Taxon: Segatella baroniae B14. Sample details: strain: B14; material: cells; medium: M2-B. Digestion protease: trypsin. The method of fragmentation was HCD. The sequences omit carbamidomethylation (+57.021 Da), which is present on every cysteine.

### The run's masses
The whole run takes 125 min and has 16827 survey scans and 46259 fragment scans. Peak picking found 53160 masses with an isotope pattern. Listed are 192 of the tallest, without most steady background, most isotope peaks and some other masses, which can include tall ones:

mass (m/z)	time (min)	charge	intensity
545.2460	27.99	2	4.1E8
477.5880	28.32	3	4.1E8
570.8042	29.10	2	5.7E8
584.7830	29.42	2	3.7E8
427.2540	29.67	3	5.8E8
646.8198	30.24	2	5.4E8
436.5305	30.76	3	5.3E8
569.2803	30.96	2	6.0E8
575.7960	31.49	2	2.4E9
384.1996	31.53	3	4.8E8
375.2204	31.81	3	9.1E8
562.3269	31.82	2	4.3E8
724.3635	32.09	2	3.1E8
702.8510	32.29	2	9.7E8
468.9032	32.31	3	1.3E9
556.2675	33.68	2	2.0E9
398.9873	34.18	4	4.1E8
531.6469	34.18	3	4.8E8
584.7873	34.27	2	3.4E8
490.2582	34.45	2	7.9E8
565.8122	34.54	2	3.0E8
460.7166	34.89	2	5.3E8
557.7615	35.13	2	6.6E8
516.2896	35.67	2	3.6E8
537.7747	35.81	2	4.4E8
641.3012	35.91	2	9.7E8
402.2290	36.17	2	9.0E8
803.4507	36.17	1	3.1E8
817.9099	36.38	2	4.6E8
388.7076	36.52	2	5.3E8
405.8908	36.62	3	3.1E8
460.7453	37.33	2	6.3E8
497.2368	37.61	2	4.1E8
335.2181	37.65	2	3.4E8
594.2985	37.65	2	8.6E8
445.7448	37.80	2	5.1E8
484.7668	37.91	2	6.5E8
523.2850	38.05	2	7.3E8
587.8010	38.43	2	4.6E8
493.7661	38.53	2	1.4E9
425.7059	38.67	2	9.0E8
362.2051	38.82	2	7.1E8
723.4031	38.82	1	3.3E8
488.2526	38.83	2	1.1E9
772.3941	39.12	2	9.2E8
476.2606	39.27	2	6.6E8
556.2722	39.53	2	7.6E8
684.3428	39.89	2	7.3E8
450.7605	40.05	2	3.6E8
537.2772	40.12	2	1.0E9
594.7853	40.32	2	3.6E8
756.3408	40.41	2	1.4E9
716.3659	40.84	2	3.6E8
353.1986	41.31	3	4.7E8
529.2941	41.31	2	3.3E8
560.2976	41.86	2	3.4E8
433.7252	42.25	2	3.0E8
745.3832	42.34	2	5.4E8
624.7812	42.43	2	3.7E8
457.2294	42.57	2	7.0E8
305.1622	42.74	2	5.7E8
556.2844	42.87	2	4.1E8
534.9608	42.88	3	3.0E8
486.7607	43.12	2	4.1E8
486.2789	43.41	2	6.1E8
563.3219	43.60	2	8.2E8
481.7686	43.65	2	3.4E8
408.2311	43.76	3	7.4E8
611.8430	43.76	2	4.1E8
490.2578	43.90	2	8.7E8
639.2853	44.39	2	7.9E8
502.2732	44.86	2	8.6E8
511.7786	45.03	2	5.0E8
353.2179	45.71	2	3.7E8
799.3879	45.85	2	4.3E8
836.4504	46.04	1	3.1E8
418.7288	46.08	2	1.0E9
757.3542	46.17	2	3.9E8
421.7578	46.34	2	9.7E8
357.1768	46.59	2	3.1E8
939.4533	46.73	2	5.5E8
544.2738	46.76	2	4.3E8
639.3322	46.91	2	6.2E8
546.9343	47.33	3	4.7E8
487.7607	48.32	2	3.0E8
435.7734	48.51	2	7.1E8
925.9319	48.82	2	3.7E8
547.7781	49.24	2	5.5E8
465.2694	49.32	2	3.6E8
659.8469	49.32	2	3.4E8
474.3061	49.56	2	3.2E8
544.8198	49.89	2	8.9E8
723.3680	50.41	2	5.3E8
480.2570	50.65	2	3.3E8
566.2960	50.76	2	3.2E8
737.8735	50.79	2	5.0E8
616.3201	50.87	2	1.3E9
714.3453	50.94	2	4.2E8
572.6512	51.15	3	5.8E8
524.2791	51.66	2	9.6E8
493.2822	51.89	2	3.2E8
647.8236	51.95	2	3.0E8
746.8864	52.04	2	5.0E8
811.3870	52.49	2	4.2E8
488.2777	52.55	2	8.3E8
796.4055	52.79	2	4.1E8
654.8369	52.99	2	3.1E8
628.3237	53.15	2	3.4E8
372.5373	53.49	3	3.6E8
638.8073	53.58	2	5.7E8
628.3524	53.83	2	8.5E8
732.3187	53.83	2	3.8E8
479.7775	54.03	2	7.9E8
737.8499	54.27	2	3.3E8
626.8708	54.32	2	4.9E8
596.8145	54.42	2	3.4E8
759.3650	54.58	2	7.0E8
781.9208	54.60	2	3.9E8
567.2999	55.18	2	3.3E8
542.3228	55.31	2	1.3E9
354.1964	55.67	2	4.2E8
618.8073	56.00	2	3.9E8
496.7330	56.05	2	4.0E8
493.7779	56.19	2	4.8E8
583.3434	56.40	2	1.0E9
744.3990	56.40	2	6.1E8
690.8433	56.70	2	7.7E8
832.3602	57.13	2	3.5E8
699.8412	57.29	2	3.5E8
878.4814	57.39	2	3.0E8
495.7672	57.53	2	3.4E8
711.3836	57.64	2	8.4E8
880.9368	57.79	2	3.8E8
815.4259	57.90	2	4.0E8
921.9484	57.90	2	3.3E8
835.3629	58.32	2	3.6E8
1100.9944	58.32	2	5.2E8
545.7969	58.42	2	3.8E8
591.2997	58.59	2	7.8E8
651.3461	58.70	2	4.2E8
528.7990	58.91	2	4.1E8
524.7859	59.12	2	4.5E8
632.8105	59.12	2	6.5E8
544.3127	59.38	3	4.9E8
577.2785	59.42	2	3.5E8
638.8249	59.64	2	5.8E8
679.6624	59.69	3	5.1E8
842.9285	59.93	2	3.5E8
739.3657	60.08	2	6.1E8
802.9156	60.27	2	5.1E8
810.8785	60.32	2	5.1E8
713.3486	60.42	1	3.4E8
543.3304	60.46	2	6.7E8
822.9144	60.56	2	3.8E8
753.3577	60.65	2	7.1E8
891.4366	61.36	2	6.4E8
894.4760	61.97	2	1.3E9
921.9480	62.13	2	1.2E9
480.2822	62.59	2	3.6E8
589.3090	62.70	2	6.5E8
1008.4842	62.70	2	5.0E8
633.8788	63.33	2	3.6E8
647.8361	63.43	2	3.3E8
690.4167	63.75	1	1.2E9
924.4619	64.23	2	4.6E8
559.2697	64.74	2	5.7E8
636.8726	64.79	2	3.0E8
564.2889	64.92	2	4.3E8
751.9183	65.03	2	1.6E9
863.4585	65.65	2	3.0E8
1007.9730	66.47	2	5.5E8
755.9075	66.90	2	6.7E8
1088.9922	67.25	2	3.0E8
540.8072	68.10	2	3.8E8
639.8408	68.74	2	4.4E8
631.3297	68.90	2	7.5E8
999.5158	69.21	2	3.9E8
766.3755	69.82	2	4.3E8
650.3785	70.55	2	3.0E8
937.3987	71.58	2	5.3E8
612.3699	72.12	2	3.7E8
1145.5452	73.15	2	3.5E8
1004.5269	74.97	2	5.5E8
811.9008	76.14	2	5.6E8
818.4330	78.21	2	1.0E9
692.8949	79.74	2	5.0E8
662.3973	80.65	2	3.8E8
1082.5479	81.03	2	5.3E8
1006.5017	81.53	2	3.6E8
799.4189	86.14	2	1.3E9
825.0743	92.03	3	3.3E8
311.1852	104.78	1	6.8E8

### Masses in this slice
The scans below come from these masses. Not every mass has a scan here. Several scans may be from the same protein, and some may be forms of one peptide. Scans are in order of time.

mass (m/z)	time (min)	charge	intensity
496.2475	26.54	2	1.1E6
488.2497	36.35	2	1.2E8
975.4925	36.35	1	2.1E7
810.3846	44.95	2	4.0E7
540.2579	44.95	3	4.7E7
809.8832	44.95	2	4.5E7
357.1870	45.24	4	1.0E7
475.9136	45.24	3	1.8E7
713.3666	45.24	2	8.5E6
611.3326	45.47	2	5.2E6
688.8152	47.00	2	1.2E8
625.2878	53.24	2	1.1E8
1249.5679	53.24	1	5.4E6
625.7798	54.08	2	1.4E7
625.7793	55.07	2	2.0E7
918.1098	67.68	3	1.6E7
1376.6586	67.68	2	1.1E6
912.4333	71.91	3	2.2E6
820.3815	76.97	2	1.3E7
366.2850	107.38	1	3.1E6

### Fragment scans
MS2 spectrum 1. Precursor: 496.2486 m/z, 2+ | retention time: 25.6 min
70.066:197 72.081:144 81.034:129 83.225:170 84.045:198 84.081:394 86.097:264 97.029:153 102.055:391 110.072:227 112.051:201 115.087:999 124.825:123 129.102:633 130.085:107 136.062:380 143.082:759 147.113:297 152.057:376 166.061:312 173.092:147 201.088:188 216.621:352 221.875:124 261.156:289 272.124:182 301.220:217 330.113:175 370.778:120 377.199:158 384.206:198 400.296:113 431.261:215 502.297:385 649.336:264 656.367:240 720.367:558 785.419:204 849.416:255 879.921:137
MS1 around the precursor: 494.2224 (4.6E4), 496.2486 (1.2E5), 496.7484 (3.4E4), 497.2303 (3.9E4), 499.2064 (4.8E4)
Ions assigned:
ion	m/z
y_1 +K	147.113
y_2 +N	261.156
y_4 +GL	431.261
y_5 +A	502.297
y_6 +M[Oxidation]	649.336
y_7 +A	720.367
y_8 +E	849.416
b_2 +AA	143.082
b_3 +E	272.124
y_1-H2O	129.102
y_1-NH3	130.085
y_8-CH4SO	785.419
a_2	115.087
internal-AE-CO	173.092
internal-AE	201.088
immonium E-H2O	84.045
immonium K-NH3	84.081
immonium L/I	86.097
immonium E	102.055
Leading candidate: AAEAM[Oxidation]AGLNK
Probability correct: 99%
Close rivals: none

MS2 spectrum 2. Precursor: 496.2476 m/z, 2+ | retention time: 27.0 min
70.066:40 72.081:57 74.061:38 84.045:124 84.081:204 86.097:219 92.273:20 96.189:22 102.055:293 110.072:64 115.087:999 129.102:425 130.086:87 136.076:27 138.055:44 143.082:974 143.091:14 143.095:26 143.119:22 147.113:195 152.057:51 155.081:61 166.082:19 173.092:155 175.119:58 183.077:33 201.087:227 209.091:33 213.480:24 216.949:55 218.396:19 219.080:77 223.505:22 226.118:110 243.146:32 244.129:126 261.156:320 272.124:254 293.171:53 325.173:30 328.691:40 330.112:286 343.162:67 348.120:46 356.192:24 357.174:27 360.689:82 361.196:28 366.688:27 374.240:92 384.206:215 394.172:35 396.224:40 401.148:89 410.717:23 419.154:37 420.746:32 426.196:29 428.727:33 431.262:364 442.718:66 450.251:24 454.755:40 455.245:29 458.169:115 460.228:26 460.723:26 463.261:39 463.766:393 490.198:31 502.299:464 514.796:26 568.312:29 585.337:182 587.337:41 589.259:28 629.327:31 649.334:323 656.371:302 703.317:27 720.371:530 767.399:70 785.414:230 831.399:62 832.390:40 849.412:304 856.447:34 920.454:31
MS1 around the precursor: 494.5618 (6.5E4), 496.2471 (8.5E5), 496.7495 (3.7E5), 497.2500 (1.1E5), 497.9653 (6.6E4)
Same precursor as scan 1. Shared peaks include scan 1's b_3, y_1, y_2, y_4, y_5, y_6, y_7 and y_8.
Ions assigned:
ion	m/z
y_1 +K	147.113
y_2 +N	261.156
y_3 +L	374.240
y_4 +G	431.262
y_5 +A	502.299
y_6 +M[Oxidation]	649.334
y_6^2	325.173
y_7 +A	720.371
y_7^2	360.689
y_8 +E	849.412
y_9 +A	920.454
b_2 +AA	143.082
b_3 +E	272.124
b_4 +A	343.162
b_5 +M[Oxidation]	490.198
y_1-H2O	129.102
y_1-NH3	130.086
y_2-H2O	243.146
y_6-CH4SO	585.337
y_6-CH4SO^2	293.171
y_7-CH4SO	656.371
y_7-CH4SO^2	328.691
y_8-CH4SO	785.414
y_8-H2O	831.399
y_8-NH3	832.390
y_9-CH4SO	856.447
b_5-CH4SO	426.196
a_2	115.087
a_3	244.129
internal-AE-CO	173.092
internal-AE-H2O	183.077
internal-AE	201.087
internal-AM[Oxidation]	219.080
internal-EAM[Oxidation]-H2O	330.112
internal-EAM[Oxidation]	348.120
internal-AGLN	356.192
immonium E-H2O	84.045
immonium K-NH3	84.081
immonium L/I	86.097
immonium E	102.055
Leading candidate: AAEAM[Oxidation]AGLNK
Probability correct: 99%
Close rivals: none

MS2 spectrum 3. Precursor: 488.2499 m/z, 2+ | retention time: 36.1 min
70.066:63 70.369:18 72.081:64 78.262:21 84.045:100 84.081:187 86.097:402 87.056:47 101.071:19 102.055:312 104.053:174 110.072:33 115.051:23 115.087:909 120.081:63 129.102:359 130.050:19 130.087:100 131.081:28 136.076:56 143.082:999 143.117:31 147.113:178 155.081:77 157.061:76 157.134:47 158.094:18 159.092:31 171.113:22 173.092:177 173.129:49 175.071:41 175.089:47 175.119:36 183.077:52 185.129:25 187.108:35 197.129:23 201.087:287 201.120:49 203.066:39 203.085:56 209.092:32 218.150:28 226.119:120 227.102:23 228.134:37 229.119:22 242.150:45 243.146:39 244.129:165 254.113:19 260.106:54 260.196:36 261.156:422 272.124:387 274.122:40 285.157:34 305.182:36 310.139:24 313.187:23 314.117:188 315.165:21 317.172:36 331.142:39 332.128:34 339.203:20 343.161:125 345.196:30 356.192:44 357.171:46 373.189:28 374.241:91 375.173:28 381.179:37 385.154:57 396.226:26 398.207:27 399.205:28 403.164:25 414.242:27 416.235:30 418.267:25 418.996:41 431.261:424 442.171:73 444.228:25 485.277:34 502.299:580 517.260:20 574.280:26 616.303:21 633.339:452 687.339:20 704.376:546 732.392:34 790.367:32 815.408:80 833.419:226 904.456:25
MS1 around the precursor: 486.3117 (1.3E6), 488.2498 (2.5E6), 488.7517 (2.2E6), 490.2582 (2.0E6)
Relative to scan 2, the neutral mass is about 16.00 Da lighter. Recurring here: that scan's b_2, b_3, b_4, y_1, y_2, y_3, y_4 and y_5. Shifted by that mass, divided by the ion's charge: that scan's y_6 to 633.339, y_6^2 to 317.172, y_7 to 704.376, y_8 to 833.419, y_9 to 904.456.
Ions assigned:
ion	m/z
y_1 +K	147.113
y_2 +N	261.156
y_3 +L	374.241
y_4 +G	431.261
y_5 +A	502.299
y_6 +M	633.339
y_6^2	317.172
y_7 +A	704.376
y_8 +E	833.419
y_9 +A	904.456
b_2 +AA	143.082
b_3 +E	272.124
b_4 +A	343.161
y_1-H2O	129.102
y_1-NH3	130.087
y_2-H2O	243.146
y_8-H2O	815.408
b_3-H2O	254.113
a_2	115.087
a_3	244.129
a_4	315.165
internal-GL-CO	143.117
internal-GL	171.113
internal-AE-CO	173.092
internal-AM-CO	175.089
internal-AE-H2O	183.077
internal-AE	201.087
internal-AM	203.085
internal-LN	228.134
internal-AGL	242.150
internal-MAG	260.106
internal-AMA	274.122
internal-GLN	285.157
internal-EAM-H2O	314.117
internal-AMAG	331.142
internal-EAM	332.128
internal-AGLN	356.192
internal-MAGL	373.189
internal-AEAM	403.164
immonium E-H2O	84.045
immonium K-NH3	84.081
immonium L/I	86.097
immonium N	87.056
immonium E	102.055
immonium M	104.053
Leading candidate: AAEAMAGLNK
Probability correct: 99%
Close rivals: none

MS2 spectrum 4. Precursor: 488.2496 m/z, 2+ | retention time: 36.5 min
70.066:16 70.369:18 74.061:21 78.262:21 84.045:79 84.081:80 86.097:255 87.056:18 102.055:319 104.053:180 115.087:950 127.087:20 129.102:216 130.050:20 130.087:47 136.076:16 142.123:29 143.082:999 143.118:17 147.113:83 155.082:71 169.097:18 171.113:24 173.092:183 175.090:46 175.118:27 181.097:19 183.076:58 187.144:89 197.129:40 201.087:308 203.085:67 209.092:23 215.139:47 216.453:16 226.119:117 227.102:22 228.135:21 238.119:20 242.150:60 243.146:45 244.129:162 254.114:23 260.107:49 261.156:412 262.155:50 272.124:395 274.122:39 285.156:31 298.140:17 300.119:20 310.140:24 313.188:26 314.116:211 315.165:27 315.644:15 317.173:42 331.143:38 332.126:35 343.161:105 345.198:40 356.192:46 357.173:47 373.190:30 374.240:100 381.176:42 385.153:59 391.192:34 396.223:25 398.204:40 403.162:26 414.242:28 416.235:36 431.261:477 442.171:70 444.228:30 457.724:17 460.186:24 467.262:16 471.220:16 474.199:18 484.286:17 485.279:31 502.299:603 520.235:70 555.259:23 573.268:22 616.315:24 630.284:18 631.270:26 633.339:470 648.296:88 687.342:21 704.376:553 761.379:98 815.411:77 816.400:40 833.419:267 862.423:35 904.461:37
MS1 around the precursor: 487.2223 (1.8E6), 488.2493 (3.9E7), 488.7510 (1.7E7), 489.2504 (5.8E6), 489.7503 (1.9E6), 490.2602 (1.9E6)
The same precursor as scan 3 and at about the same time. Shared peaks include that scan's y_3, y_4, y_5, y_6, y_6^2, y_7, y_8 and y_9.
Ions assigned:
ion	m/z
y_1 +K	147.113
y_2 +N	261.156
y_3 +L	374.240
y_4 +G	431.261
y_5 +A	502.299
y_6 +M	633.339
y_6^2	317.173
y_7 +A	704.376
y_8 +E	833.419
y_9 +A	904.461
b_2 +AA	143.082
b_3 +E	272.124
b_4 +A	343.161
b_5 +M	474.199
y_1-H2O	129.102
y_1-NH3	130.087
y_2-H2O	243.146
y_6-NH3	616.315
y_8-H2O	815.411
y_8-NH3	816.400
b_3-H2O	254.114
a_2	115.087
a_3	244.129
a_4	315.165
internal-GL-CO	143.118
internal-GL	171.113
internal-AE-CO	173.092
internal-AM-CO	175.090
internal-AE-H2O	183.076
internal-AE	201.087
internal-AM	203.085
internal-LN	228.135
internal-AGL	242.150
internal-MAG	260.107
internal-AMA	274.122
internal-GLN	285.156
internal-EAM-H2O	314.116
internal-AMAG	331.143
internal-EAM	332.126
internal-AGLN	356.192
internal-MAGL	373.190
internal-AEAM	403.162
immonium E-H2O	84.045
immonium K-NH3	84.081
immonium L/I	86.097
immonium N	87.056
immonium E	102.055
immonium M	104.053
Leading candidate: AAEAMAGLNK
Probability correct: 99%
Close rivals: none

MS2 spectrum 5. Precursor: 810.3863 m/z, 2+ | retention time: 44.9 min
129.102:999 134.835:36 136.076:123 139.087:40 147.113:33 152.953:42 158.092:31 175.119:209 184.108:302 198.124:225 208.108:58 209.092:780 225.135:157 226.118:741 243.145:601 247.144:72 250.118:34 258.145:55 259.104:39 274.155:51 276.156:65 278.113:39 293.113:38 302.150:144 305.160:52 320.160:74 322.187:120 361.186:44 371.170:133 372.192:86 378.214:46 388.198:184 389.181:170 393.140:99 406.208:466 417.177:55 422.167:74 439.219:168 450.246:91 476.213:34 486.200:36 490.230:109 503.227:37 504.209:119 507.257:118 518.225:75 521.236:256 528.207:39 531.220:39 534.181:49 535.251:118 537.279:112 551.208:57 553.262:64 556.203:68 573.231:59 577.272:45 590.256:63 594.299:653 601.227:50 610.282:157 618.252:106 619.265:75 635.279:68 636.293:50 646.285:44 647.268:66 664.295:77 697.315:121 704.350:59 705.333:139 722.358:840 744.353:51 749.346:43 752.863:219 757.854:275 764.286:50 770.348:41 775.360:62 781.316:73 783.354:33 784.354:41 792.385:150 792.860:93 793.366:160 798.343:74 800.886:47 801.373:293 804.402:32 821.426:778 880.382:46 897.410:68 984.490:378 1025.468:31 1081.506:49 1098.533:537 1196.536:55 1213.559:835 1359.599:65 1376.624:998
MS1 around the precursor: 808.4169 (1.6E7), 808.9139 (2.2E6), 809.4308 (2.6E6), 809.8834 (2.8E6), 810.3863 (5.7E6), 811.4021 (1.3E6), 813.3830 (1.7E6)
Ions assigned:
ion	m/z
y_1 +R	175.119
y_2 +F	322.187
y_3 +Q	450.246
y_4 +S	537.279
y_5 +G	594.299
y_6 +Q	722.358
y_7 +V	821.426
y_8 +Y	984.490
y_9 +N	1098.533
y_10 +D	1213.559
y_11 +Y	1376.624
y_12^2 +K	752.863
b_2 +NK	243.145
b_3 +Y	406.208
b_4 +D	521.236
b_5 +N	635.279
b_6 +Y	798.343
b_7 +V	897.410
b_8 +Q	1025.468
y_1-NH3	158.092
y_2-NH3	305.160
y_5-NH3	577.272
y_6-H2O	704.350
y_6-NH3	705.333
y_7-NH3	804.402
y_9-NH3	1081.506
y_10-NH3	1196.536
y_11-NH3	1359.599
y_12-NH3^2	744.353
b_2-H2O	225.135
b_2-NH3	226.118
b_3-H2O	388.198
b_3-NH3	389.181
b_4-H2O	503.227
b_4-NH3	504.209
b_5-NH3	618.252
b_6-NH3	781.316
b_7-NH3	880.382
a_3	378.214
a_6	770.348
parent-H2O^2	800.886
parent-NH3^2	801.373
internal-NY-CO	250.118
internal-NY	278.113
internal-YDN	393.140
internal-YDNY	556.203
immonium Y	136.076
Leading candidate: NKYDNYVQGSQFR at M+1
Probability correct: 99%
Close rivals: none

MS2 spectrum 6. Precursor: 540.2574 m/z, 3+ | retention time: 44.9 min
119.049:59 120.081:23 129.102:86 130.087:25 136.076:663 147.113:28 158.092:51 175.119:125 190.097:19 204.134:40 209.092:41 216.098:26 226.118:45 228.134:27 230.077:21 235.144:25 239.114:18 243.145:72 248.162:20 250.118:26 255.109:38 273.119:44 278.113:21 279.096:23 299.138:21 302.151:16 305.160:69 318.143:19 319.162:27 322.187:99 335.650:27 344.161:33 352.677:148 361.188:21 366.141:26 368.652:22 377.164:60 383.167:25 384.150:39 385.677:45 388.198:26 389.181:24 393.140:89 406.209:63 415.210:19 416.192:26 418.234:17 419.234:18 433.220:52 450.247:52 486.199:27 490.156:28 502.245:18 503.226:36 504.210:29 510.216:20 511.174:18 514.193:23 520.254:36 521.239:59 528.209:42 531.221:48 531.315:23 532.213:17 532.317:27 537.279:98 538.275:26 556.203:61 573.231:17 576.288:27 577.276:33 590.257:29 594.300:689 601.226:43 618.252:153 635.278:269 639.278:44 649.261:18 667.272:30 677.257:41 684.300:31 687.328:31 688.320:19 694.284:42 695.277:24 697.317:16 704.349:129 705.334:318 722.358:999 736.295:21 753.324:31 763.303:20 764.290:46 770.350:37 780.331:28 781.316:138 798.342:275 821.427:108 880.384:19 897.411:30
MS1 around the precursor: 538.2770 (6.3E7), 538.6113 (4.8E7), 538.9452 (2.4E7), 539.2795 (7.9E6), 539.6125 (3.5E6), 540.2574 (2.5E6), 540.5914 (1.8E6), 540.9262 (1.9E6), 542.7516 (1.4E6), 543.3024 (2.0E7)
Ions assigned:
ion	m/z
y_1 +R	175.119
y_2 +F	322.187
y_3 +Q	450.247
y_4 +S	537.279
y_5 +G	594.300
y_6 +Q	722.358
y_7 +V	821.427
y_12^3	502.245
b_2 +NK	243.145
b_3 +Y	406.209
b_4 +D	521.239
b_5 +N	635.278
b_5^2	318.143
b_6 +Y	798.342
b_7 +V	897.411
y_1-NH3	158.092
y_2-NH3	305.160
y_3-NH3	433.220
y_4-NH3	520.254
y_5-H2O	576.288
y_5-NH3	577.276
y_6-H2O	704.349
y_6-NH3	705.334
y_6-H2O^2	352.677
b_2-NH3	226.118
b_3-H2O	388.198
b_3-NH3	389.181
b_4-H2O	503.226
b_4-NH3	504.210
b_5-NH3	618.252
b_6-H2O	780.331
b_6-NH3	781.316
b_7-NH3	880.384
a_6	770.350
internal-SQ	216.098
internal-VQ	228.134
internal-DN	230.077
internal-NY-CO	250.118
internal-QGS-H2O	255.109
internal-QGS	273.119
internal-NY	278.113
internal-YD	279.096
internal-YDN	393.140
internal-YDNY	556.203
immonium F	120.081
immonium Y	136.076
Leading candidate: NKYDNYVQGSQFR
Probability correct: 99%
Close rivals: none

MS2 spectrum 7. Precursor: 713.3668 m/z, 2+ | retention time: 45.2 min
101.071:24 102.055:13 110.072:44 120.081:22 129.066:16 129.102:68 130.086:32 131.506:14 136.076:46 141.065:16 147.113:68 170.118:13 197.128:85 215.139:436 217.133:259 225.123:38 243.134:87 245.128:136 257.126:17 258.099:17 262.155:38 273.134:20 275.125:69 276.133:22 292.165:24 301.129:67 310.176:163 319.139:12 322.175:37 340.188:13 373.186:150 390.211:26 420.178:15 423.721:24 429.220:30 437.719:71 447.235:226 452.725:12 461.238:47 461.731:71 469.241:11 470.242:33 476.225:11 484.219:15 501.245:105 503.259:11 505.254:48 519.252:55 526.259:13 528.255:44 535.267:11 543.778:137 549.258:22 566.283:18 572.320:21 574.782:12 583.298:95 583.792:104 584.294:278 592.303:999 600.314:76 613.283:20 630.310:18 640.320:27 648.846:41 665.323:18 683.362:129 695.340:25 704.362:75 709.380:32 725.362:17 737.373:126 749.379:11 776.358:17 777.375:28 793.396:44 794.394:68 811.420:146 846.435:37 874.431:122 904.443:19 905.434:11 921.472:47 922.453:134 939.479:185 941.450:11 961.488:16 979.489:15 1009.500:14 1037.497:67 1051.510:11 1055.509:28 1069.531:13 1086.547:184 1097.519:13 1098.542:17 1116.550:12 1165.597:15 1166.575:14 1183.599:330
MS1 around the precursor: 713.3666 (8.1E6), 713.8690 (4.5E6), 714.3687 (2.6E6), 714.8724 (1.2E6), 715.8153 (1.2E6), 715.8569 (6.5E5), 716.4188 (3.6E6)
Ions assigned:
ion	m/z
y_1 +K	147.113
y_2 +Y	310.176
y_3 +H	447.235
y_4 +H	584.294
y_5 +V	683.362
y_6 +Q	811.420
y_7 +Q	939.479
y_7^2	470.242
y_8 +F	1086.547
y_8^2	543.778
y_9 +P	1183.599
y_9^2	592.303
y_10^2 +L	648.846
b_2 +EL	243.134
b_3 +P	340.188
b_9	1116.550
b_10^2 +Y	640.320
y_1-H2O	129.102
y_1-NH3	130.086
y_2-H2O	292.165
y_4-H2O	566.283
y_6-NH3	794.394
y_7-NH3	922.453
y_7-NH3^2	461.731
y_8-NH3^2	535.267
y_9-NH3	1166.575
y_9-NH3^2	583.792
b_2-H2O	225.123
b_3-H2O	322.175
b_4-H2O	469.241
b_6-H2O	725.362
b_8-H2O	961.488
b_9-H2O	1098.542
a_1	102.055
a_2	215.139
parent-H2O^2	704.362
internal-PF-CO	217.133
internal-PF	245.128
internal-QQ	257.126
internal-HY-CO	273.134
internal-HH	275.125
internal-FQ	276.133
internal-HY	301.129
internal-PFQ	373.186
internal-PFQQ	501.245
internal-FQQV	503.259
internal-PFQQV	600.314
internal-PFQQVH	737.373
immonium Q	101.071
immonium H	110.072
immonium F	120.081
immonium Y	136.076
Leading candidate: ELPFQQVHHYK
Probability correct: 99%
Close rivals: none

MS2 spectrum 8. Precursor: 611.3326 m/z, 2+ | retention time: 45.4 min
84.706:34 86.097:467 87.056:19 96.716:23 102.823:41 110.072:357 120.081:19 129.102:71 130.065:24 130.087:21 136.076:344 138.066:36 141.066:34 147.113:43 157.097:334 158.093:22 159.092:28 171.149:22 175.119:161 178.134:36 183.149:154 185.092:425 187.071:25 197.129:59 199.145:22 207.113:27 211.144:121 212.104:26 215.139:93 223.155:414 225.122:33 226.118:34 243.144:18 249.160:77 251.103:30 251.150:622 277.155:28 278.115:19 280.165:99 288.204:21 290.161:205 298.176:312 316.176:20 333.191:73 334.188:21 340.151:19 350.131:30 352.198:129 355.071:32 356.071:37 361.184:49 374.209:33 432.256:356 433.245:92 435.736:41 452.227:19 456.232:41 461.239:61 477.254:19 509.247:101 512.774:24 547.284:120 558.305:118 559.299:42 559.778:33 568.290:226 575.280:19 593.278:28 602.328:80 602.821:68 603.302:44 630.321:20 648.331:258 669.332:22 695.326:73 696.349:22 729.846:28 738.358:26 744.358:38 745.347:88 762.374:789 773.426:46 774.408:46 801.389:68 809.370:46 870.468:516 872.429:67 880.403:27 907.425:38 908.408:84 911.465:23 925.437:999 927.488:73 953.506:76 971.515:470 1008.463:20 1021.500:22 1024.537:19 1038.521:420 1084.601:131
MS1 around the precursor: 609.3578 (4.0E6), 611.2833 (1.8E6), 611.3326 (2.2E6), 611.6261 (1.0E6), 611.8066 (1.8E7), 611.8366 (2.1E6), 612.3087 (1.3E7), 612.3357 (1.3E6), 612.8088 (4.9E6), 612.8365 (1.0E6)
Ions assigned:
ion	m/z
y_1 +R	175.119
y_3 +GE	361.184
y_8	870.468
y_8^2	435.736
y_9 +T	971.515
y_10 +L	1084.601
b_2 +HL	251.150
b_3 +T	352.198
y_1-NH3	158.093
y_9-H2O	953.506
y_9-H2O^2	477.254
b_3-H2O	334.188
a_2	223.155
parent-H2O^2	602.328
parent-NH3^2	602.821
immonium L/I	86.097
immonium H	110.072
Leading candidate: HLTPGIIEGER
Probability correct: 99%
Close rivals: none

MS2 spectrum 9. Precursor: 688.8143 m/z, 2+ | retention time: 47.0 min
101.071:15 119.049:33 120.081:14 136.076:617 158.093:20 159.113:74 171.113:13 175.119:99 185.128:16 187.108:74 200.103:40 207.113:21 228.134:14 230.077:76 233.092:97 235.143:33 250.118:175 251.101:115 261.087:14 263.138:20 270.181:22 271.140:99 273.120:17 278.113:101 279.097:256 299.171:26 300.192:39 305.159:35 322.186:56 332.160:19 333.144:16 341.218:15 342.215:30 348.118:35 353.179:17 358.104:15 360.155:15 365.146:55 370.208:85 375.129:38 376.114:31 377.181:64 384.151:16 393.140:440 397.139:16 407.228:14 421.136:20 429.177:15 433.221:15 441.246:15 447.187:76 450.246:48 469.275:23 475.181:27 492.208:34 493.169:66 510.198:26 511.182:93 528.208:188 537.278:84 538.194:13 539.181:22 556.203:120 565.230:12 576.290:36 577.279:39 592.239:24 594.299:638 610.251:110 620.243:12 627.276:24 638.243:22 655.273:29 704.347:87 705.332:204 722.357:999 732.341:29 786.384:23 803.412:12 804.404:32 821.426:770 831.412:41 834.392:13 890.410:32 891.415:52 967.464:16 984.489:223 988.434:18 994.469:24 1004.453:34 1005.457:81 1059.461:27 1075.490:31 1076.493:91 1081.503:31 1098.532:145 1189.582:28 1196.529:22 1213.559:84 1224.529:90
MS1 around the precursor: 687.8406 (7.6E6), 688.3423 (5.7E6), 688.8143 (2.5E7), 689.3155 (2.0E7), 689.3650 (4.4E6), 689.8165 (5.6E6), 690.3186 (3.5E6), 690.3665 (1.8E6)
Relative to scan 6, the neutral mass is about 242.14 Da lighter. The peaks in common include that scan's y_1, y_2, y_3, y_4, y_5, y_6 and y_7. Moved by the same mass: scan 6's b_4 to 279.097 (b_2 here), b_5 to 393.140 (b_3 here), b_6 to 556.203 (b_4 here), b_7 to 655.273 (b_5 here).
Ions assigned:
ion	m/z
y_1 +R	175.119
y_2 +F	322.186
y_3 +Q	450.246
y_4 +S	537.278
y_5 +G	594.299
y_6 +Q	722.357
y_7 +V	821.426
y_8 +Y	984.489
y_9 +N	1098.532
y_10 +D	1213.559
b_2 +YD	279.097
b_3 +N	393.140
b_4 +Y	556.203
b_5 +V	655.273
y_1-NH3	158.093
y_2-NH3	305.159
y_3-NH3	433.221
y_5-H2O	576.290
y_6-H2O	704.347
y_6-NH3	705.332
y_7-H2O	803.412
y_7-NH3	804.404
y_8-NH3	967.464
y_9-NH3	1081.503
y_10-NH3	1196.529
b_2-H2O	261.087
b_3-H2O	375.129
b_3-NH3	376.114
b_4-H2O	538.194
b_4-NH3	539.181
b_5-NH3	638.243
a_2	251.101
a_3	365.146
a_4	528.208
a_5	627.276
internal-VQ	228.134
internal-DN	230.077
internal-YV-CO	235.143
internal-NY-CO	250.118
internal-YV	263.138
internal-QGS	273.120
internal-NY	278.113
internal-NYV	377.181
internal-DNYV	492.208
immonium Q	101.071
immonium F	120.081
immonium Y	136.076
Leading candidate: YDNYVQGSQFR
Probability correct: 99%
Close rivals: none
Apparently also in the isolation window: SVIANGQETNWR/2 at m/z 687.84, with b_2 187.108, b_3 300.192, y_7 890.410, y_8 1004.453, y_9 1075.490

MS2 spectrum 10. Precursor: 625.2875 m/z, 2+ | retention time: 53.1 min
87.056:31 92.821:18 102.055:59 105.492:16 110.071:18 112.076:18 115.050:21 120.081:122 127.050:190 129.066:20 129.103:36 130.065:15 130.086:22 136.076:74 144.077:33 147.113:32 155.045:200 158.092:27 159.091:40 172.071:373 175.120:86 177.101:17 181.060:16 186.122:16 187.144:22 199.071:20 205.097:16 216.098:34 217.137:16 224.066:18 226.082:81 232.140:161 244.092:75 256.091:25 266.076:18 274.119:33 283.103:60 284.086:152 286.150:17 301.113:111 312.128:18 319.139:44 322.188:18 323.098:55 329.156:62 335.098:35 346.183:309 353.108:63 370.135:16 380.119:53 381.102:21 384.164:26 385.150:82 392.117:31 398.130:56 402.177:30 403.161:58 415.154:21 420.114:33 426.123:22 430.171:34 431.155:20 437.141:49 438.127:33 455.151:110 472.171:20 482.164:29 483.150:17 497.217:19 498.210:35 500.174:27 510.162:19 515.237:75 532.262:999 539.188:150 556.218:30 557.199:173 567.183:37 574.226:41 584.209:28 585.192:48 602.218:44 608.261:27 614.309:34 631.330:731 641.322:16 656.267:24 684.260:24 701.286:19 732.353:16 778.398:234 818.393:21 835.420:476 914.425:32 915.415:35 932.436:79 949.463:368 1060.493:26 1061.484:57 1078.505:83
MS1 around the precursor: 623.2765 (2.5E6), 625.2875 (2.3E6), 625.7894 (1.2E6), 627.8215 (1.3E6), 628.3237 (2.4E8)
Ions assigned:
ion	m/z
y_1 +R	175.120
y_2 +G	232.140
y_3 +N	346.183
y_4 +W	532.262
y_5 +V	631.330
y_6 +F	778.398
y_7 +G	835.420
y_8 +N	949.463
y_9 +E	1078.505
b_2 +GN	172.071
b_3 +E	301.113
b_4 +N	415.154
y_1-NH3	158.092
y_3-NH3	329.156
y_4-NH3	515.237
y_5-NH3	614.309
y_7-NH3	818.393
y_8-NH3	932.436
y_9-H2O	1060.493
y_9-NH3	1061.484
b_2-NH3	155.045
b_3-H2O	283.103
b_3-NH3	284.086
b_4-NH3	398.130
b_5-NH3	455.151
b_6-NH3	602.218
b_7-NH3	701.286
a_2	144.077
internal-GF-CO	177.101
internal-GF	205.097
internal-NE-CO	216.098
internal-NE-H2O	226.082
internal-NE	244.092
internal-NGF	319.139
immonium N	87.056
immonium E	102.055
immonium F	120.081
immonium W	159.091
Leading candidate: GNENGFVWNGR
Probability correct: 99%
Close rivals: none

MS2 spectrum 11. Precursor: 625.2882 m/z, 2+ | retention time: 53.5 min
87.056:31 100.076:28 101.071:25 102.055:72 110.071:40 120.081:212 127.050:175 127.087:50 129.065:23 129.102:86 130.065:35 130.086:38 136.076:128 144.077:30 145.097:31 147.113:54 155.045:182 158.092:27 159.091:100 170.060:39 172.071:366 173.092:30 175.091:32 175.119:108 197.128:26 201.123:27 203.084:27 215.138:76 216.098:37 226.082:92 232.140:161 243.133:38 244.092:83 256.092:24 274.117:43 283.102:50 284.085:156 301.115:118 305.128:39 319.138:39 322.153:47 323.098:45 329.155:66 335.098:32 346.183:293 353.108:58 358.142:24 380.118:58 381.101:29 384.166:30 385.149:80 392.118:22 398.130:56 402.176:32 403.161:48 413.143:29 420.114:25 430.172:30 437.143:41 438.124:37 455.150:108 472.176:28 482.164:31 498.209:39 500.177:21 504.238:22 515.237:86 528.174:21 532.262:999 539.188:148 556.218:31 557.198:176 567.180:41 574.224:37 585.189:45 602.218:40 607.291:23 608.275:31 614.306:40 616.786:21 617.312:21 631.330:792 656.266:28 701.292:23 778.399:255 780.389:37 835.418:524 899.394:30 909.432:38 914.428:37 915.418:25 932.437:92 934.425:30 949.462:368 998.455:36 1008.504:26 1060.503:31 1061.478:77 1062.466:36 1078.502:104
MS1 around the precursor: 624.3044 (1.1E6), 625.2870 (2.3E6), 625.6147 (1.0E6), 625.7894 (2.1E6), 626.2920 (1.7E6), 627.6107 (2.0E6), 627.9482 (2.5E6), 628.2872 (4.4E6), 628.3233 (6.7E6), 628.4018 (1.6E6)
Same precursor as scan 10 and at about the same time. Recurring here: scan 10's y_2, y_3, y_4, y_5, y_6, y_7, y_8 and y_9.
Ions assigned:
ion	m/z
y_1 +R	175.119
y_2 +G	232.140
y_3 +N	346.183
y_4 +W	532.262
y_5 +V	631.330
y_6 +F	778.399
y_7 +G	835.418
y_8 +N	949.462
y_9 +E	1078.502
b_2 +GN	172.071
b_3 +E	301.115
b_5 +NG	472.176
y_1-NH3	158.092
y_3-NH3	329.155
y_4-NH3	515.237
y_5-NH3	614.306
y_8-NH3	932.437
y_9-H2O	1060.503
y_9-NH3	1061.478
b_2-NH3	155.045
b_3-H2O	283.102
b_3-NH3	284.085
b_4-NH3	398.130
b_5-NH3	455.150
b_6-NH3	602.218
b_7-NH3	701.292
a_2	144.077
internal-NE-CO	216.098
internal-NE-H2O	226.082
internal-NE	244.092
internal-NGF	319.138
immonium N	87.056
immonium E	102.055
immonium F	120.081
immonium W	159.091
Leading candidate: GNENGFVWNGR
Probability correct: 99%
Close rivals: none

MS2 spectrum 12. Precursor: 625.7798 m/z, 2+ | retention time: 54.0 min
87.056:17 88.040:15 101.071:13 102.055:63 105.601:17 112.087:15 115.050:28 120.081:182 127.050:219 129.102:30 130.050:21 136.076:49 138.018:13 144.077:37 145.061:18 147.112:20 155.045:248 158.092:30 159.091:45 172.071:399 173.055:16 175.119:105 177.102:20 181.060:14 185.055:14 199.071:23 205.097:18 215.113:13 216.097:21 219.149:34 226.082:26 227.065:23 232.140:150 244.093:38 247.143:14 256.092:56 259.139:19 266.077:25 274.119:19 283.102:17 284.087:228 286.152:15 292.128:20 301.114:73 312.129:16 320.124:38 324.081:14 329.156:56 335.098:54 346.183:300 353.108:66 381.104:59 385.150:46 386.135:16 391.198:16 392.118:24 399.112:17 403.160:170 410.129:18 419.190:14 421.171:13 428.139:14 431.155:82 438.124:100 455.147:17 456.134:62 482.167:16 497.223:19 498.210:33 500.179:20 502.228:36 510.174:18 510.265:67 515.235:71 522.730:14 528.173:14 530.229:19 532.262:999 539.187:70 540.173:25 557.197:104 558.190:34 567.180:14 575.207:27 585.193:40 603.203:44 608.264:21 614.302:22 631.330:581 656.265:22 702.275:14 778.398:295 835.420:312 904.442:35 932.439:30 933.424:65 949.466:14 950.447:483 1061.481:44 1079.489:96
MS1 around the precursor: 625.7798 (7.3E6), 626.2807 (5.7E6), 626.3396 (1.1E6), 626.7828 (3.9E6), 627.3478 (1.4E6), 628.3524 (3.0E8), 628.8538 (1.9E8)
Against scan 11, this peptide measures about 0.98 Da heavier. Recurring here: scan 11's b_3, y_1, y_2, y_3, y_4, y_5, y_6 and y_7. Shifted by that mass: scan 11's y_8 to 950.447, y_9 to 1079.489.
Ions assigned:
ion	m/z
y_1 +R	175.119
y_2 +G	232.140
y_3 +N	346.183
y_4 +W	532.262
y_5 +V	631.330
y_6 +F	778.398
y_7 +G	835.420
y_8 +N[Deamidated]	950.447
y_9 +E	1079.489
b_2 +GN	172.071
b_3 +E	301.114
y_1-NH3	158.092
y_2-NH3	215.113
y_3-NH3	329.156
y_4-NH3	515.235
y_5-NH3	614.302
y_8-NH3	933.424
y_9-H2O	1061.481
b_2-NH3	155.045
b_3-H2O	283.102
b_3-NH3	284.087
b_4-NH3	399.112
b_5-H2O	455.147
b_5-NH3	456.134
b_6-NH3	603.203
b_7-NH3	702.275
a_2	144.077
internal-N[Deamidated]G-CO	145.061
internal-N[Deamidated]G	173.055
internal-GF-CO	177.102
internal-GF	205.097
internal-NE-CO	216.097
internal-FV-CO	219.149
internal-NE-H2O	226.082
internal-NE	244.093
internal-FV	247.143
internal-VW	286.152
internal-N[Deamidated]GF	320.124
internal-N[Deamidated]GFV	419.190
immonium N	87.056
immonium E	102.055
immonium R-NH3	112.087
immonium F	120.081
immonium W	159.091
Leading candidate: GNEN[Deamidated]GFVWNGR
Probability correct: 99%
Close rivals: none

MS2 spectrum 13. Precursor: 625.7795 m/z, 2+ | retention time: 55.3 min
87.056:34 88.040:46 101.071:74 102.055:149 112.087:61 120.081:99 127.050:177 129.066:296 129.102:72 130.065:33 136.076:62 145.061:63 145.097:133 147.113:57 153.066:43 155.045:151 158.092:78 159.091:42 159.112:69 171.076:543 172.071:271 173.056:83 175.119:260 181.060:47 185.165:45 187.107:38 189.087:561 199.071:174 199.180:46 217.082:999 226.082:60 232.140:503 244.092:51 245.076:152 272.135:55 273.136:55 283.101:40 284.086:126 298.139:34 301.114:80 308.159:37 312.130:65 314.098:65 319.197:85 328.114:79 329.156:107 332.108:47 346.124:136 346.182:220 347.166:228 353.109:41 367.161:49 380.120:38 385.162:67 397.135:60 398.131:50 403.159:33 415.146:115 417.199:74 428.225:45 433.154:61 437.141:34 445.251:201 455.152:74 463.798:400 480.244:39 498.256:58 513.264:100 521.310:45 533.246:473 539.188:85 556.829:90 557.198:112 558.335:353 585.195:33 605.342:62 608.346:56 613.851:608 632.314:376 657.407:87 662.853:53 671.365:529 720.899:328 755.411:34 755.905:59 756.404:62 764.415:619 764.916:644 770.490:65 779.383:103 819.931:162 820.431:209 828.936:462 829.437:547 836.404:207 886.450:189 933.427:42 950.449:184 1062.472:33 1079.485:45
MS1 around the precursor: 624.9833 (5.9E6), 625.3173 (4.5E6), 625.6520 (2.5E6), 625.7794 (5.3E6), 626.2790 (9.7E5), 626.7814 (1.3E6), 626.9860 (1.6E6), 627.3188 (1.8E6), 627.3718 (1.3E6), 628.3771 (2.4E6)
Same precursor as scan 12. A modification may sit on another residue here, which would move the fragments between the two sites. Shared peaks include scan 12's b_2, b_3, y_1, y_2, y_8 and y_9.
Ions assigned:
ion	m/z
y_1 +R	175.119
y_2 +G	232.140
y_3 +N[Deamidated]	347.166
y_4 +W	533.246
y_5 +V	632.314
y_6 +F	779.383
y_7 +G	836.404
y_8 +N	950.449
y_9 +E	1079.485
b_2 +GN	172.071
b_3 +E	301.114
y_1-NH3	158.092
y_3-H2O	329.156
y_8-NH3	933.427
y_9-NH3	1062.472
b_2-NH3	155.045
b_3-H2O	283.101
b_3-NH3	284.086
b_4-NH3	398.131
b_5-NH3	455.152
immonium N	87.056
immonium E	102.055
immonium R-NH3	112.087
immonium F	120.081
immonium W	159.091
Leading candidate: GNENGFVWN[Deamidated]GR
Probability correct: 95%
Close rivals: none

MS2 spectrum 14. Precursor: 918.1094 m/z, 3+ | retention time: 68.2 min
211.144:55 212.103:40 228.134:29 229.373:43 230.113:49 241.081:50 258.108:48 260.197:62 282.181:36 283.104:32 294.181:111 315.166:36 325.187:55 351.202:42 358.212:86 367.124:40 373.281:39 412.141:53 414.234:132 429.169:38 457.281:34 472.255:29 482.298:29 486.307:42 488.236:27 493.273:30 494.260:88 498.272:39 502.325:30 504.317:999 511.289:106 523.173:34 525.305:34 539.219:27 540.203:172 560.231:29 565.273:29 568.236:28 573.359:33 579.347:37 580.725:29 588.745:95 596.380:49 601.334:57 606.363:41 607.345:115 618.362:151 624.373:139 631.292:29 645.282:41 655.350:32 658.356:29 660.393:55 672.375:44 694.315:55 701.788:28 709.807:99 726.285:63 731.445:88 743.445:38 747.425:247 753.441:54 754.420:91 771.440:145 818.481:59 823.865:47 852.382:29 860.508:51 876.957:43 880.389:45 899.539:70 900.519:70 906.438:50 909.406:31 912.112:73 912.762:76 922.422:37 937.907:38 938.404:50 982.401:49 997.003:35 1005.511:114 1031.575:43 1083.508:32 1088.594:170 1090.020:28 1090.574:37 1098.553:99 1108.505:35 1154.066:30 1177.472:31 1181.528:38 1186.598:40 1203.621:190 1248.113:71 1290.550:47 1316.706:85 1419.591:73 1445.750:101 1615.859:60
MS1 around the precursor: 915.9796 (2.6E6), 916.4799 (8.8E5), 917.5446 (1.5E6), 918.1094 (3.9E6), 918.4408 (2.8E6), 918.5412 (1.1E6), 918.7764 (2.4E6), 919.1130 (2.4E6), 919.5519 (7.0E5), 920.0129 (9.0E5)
Ions assigned:
ion	m/z
y_2 +LK	260.197
y_3 +I	373.281
y_4 +E	502.325
y_5 +A	573.359
y_6 +S	660.393
y_7 +S	747.425
y_8 +I	860.508
y_10 +NG	1031.575
y_11 +G	1088.594
y_12 +D	1203.621
y_13 +I	1316.706
y_14 +E	1445.750
y_16 +GI	1615.859
y_17^2 +H	876.957
y_20^2 +GAE	1005.511
y_21^2 +W	1098.553
y_24^2 +GNQ	1248.113
b_2 +QE	258.108
b_4 +GN	429.169
y_12-NH3	1186.598
y_20-NH3^2	997.003
y_22-NH3^2	1154.066
b_2-NH3	241.081
b_5-H2O	539.219
b_5-NH3	540.203
b_6-NH3	726.285
b_9-H2O	982.401
b_10-H2O^2	560.231
b_11-NH3	1177.472
b_11-H2O^2	588.745
b_12-NH3	1290.550
b_12-H2O^2	645.282
b_13-NH3	1419.591
b_13-H2O^2	709.807
b_15-H2O^2	823.865
b_16-H2O^2	852.382
b_18-H2O^2	937.907
b_18-NH3^2	938.404
b_23-H2O^2	1181.528
a_2	230.113
parent-H2O^3	912.112
Leading candidate: QEGNQWGAEHGIEIDGNGISSAEILK
Probability correct: 99%
Close rivals: none

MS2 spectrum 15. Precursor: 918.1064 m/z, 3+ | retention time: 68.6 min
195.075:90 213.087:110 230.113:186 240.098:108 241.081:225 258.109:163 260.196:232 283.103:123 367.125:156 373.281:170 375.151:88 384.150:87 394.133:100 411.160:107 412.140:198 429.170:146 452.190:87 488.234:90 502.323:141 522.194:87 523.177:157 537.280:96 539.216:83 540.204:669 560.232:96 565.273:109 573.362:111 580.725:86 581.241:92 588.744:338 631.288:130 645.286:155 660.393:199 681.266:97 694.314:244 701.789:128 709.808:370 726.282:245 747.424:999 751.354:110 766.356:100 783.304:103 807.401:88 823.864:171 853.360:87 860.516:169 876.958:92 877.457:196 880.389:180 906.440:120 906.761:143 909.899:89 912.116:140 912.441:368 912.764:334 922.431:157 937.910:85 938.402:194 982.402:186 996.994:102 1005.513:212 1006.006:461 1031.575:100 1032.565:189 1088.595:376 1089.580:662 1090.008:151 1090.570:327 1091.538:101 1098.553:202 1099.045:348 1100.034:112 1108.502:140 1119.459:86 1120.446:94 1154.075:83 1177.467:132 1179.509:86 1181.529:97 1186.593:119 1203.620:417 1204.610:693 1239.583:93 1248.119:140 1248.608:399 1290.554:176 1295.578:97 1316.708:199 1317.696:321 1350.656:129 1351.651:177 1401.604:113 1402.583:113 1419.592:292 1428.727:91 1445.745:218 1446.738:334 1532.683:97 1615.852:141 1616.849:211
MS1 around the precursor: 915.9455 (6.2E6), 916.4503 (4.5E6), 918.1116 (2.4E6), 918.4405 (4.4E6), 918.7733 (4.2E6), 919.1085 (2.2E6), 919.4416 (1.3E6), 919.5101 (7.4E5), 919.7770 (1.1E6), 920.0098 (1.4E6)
Same precursor as scan 14 and at about the same time. Recurring here: that scan's y_12, y_13, y_14, y_16, y_17^2, y_20^2, y_21^2 and y_24^2.
Ions assigned:
ion	m/z
y_2 +LK	260.196
y_3 +I	373.281
y_4 +E	502.323
y_5 +A	573.362
y_6 +S	660.393
y_7 +S	747.424
y_8 +I	860.516
y_10 +NG	1031.575
y_11 +G	1088.595
y_12 +D	1203.620
y_13 +I	1316.708
y_14 +E	1445.745
y_16 +GI	1615.852
y_17^2 +H	876.958
y_20^2 +GAE	1005.513
y_21^2 +W	1098.553
y_24^2 +GNQ	1248.119
b_2 +QE	258.109
b_4 +GN	429.170
y_12-NH3	1186.593
y_14-NH3	1428.727
y_20-NH3^2	996.994
y_22-NH3^2	1154.075
y_24-NH3^2	1239.583
b_2-H2O	240.098
b_2-NH3	241.081
b_4-H2O	411.160
b_4-NH3	412.140
b_5-H2O	539.216
b_5-NH3	540.204
b_6-NH3	726.282
b_7-NH3	783.304
b_8-H2O	853.360
b_9-H2O	982.402
b_10-H2O	1119.459
b_10-NH3	1120.446
b_10-H2O^2	560.232
b_11-NH3	1177.467
b_11-H2O^2	588.744
b_12-NH3	1290.554
b_12-H2O^2	645.286
b_13-NH3	1419.592
b_13-H2O^2	709.808
b_14-NH3	1532.683
b_14-H2O^2	766.356
b_15-H2O^2	823.864
b_17-NH3^2	909.899
b_18-H2O^2	937.910
b_18-NH3^2	938.402
b_23-H2O^2	1181.529
a_2	230.113
parent-H2O^3	912.116
parent-NH3^3	912.441
internal-SSAE	375.151
y_20^2 M+1	1006.006
y_21^2 M+1	1099.045
y_14 M+1	1446.738
y_16 M+1	1616.849
Leading candidate: QEGNQWGAEHGIEIDGNGISSAEILK
Probability correct: 99%
Close rivals: none

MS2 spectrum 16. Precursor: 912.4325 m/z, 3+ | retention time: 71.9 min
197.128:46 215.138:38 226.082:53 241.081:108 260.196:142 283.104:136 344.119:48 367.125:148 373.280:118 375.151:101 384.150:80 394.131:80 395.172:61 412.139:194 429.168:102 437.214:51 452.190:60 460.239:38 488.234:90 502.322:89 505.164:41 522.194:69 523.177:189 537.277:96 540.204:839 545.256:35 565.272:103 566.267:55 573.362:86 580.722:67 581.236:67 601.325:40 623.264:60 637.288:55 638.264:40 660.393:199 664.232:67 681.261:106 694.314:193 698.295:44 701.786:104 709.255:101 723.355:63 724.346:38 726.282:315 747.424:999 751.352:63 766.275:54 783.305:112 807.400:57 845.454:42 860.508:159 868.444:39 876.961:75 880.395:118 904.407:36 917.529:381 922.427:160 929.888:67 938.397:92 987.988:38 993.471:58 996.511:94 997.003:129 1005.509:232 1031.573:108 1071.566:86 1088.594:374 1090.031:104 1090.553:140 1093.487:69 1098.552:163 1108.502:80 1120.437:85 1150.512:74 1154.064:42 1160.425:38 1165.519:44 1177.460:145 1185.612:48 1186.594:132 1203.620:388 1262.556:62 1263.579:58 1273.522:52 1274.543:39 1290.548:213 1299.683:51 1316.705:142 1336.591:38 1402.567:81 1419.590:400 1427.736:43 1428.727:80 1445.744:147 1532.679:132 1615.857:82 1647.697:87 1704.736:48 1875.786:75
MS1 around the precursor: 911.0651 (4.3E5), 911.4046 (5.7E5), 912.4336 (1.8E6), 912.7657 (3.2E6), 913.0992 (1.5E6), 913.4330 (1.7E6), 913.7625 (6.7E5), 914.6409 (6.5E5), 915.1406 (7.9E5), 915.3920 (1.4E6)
Relative to scan 15, the neutral mass is about 17.02 Da lighter. Shared peaks include that scan's y_11, y_12, y_13, y_14, y_16, y_17^2, y_20^2 and y_21^2. Moved by the same mass: that scan's b_2 to 241.081.
Ions assigned:
ion	m/z
y_2 +LK	260.196
y_3 +I	373.280
y_4 +E	502.322
y_5 +A	573.362
y_6 +S	660.393
y_7 +S	747.424
y_8 +I	860.508
y_9 +G	917.529
y_10 +N	1031.573
y_11 +G	1088.594
y_12 +D	1203.620
y_13 +I	1316.705
y_14 +E	1445.744
y_16 +GI	1615.857
y_17^2 +H	876.961
y_20^2 +GAE	1005.509
y_21^2 +W	1098.552
b_2 +[Gln->pyro-Glu]-QE	241.081
b_5 +GNQ	540.204
b_6 +W	726.282
b_7 +G	783.305
b_10 +AEH	1120.437
b_11 +G	1177.460
b_12 +I	1290.548
b_13 +E	1419.590
b_14 +I	1532.679
b_15 +D	1647.697
b_16 +G	1704.736
b_18 +NG	1875.786
b_18^2	938.397
y_11-NH3	1071.566
y_12-H2O	1185.612
y_12-NH3	1186.594
y_13-NH3	1299.683
y_14-H2O	1427.736
y_14-NH3	1428.727
y_17-NH3^2	868.444
y_20-H2O^2	996.511
y_20-NH3^2	997.003
y_21-NH3^2	1090.031
y_22-NH3^2	1154.064
b_4-H2O	394.131
b_5-H2O	522.194
b_5-NH3	523.177
b_6-NH3	709.255
b_7-NH3	766.275
b_11-NH3^2	580.722
b_12-NH3	1273.522
b_13-NH3	1402.567
b_13-NH3^2	701.786
b_18-NH3^2	929.888
a_12	1262.556
internal-DGNG	344.119
internal-SSAE	375.151
internal-EHGI	437.214
Leading candidate: [Gln->pyro-Glu]-QEGNQWGAEHGIEIDGNGISSAEILK
Probability correct: 99%
Close rivals: none

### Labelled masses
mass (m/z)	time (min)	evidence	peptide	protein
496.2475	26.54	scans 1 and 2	AAEAM[Oxidation]AGLNK	TonB-dependent receptor (D8DTX7)
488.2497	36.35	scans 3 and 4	AAEAMAGLNK	TonB-dependent receptor (D8DTX7)
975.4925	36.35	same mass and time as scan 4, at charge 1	AAEAMAGLNK	TonB-dependent receptor (D8DTX7)
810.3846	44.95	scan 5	NKYDNYVQGSQFR at M+1	TonB-dependent receptor (D8DTX7)
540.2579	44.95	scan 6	NKYDNYVQGSQFR	TonB-dependent receptor (D8DTX7)
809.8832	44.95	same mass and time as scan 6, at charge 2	NKYDNYVQGSQFR	TonB-dependent receptor (D8DTX7)
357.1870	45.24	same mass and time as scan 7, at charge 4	ELPFQQVHHYK	TonB-dependent receptor (D8DTX7)
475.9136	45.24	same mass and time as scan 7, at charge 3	ELPFQQVHHYK	TonB-dependent receptor (D8DTX7)
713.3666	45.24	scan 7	ELPFQQVHHYK	TonB-dependent receptor (D8DTX7)
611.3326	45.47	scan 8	HLTPGIIEGER	TonB-dependent receptor (D8DTX7)
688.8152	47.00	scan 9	YDNYVQGSQFR	TonB-dependent receptor (D8DTX7)
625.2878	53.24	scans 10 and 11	GNENGFVWNGR	TonB-dependent receptor (D8DTX7)
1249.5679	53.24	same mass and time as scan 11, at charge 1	GNENGFVWNGR	TonB-dependent receptor (D8DTX7)
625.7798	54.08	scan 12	GNEN[Deamidated]GFVWNGR	TonB-dependent receptor (D8DTX7)
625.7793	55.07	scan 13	GNENGFVWN[Deamidated]GR	TonB-dependent receptor (D8DTX7)
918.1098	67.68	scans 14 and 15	QEGNQWGAEHGIEIDGNGISSAEILK	TonB-dependent receptor (D8DTX7)
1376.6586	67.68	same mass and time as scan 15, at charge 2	QEGNQWGAEHGIEIDGNGISSAEILK	TonB-dependent receptor (D8DTX7)
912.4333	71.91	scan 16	[Gln->pyro-Glu]-QEGNQWGAEHGIEIDGNGISSAEILK	TonB-dependent receptor (D8DTX7)
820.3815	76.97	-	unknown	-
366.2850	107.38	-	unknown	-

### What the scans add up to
- Scans 1, 2, 3, 4, 5, 6, 7, 8, 9, 10, 11, 12, 13, 14, 15 and 16: 7 peptides of TonB-dependent receptor (PBR_1563, D8DTX7, Segatella baroniae). These scans cover residues 186-211, 263-273, 284-296, 299-308, 321-331 and 340-350 of its 756 residues.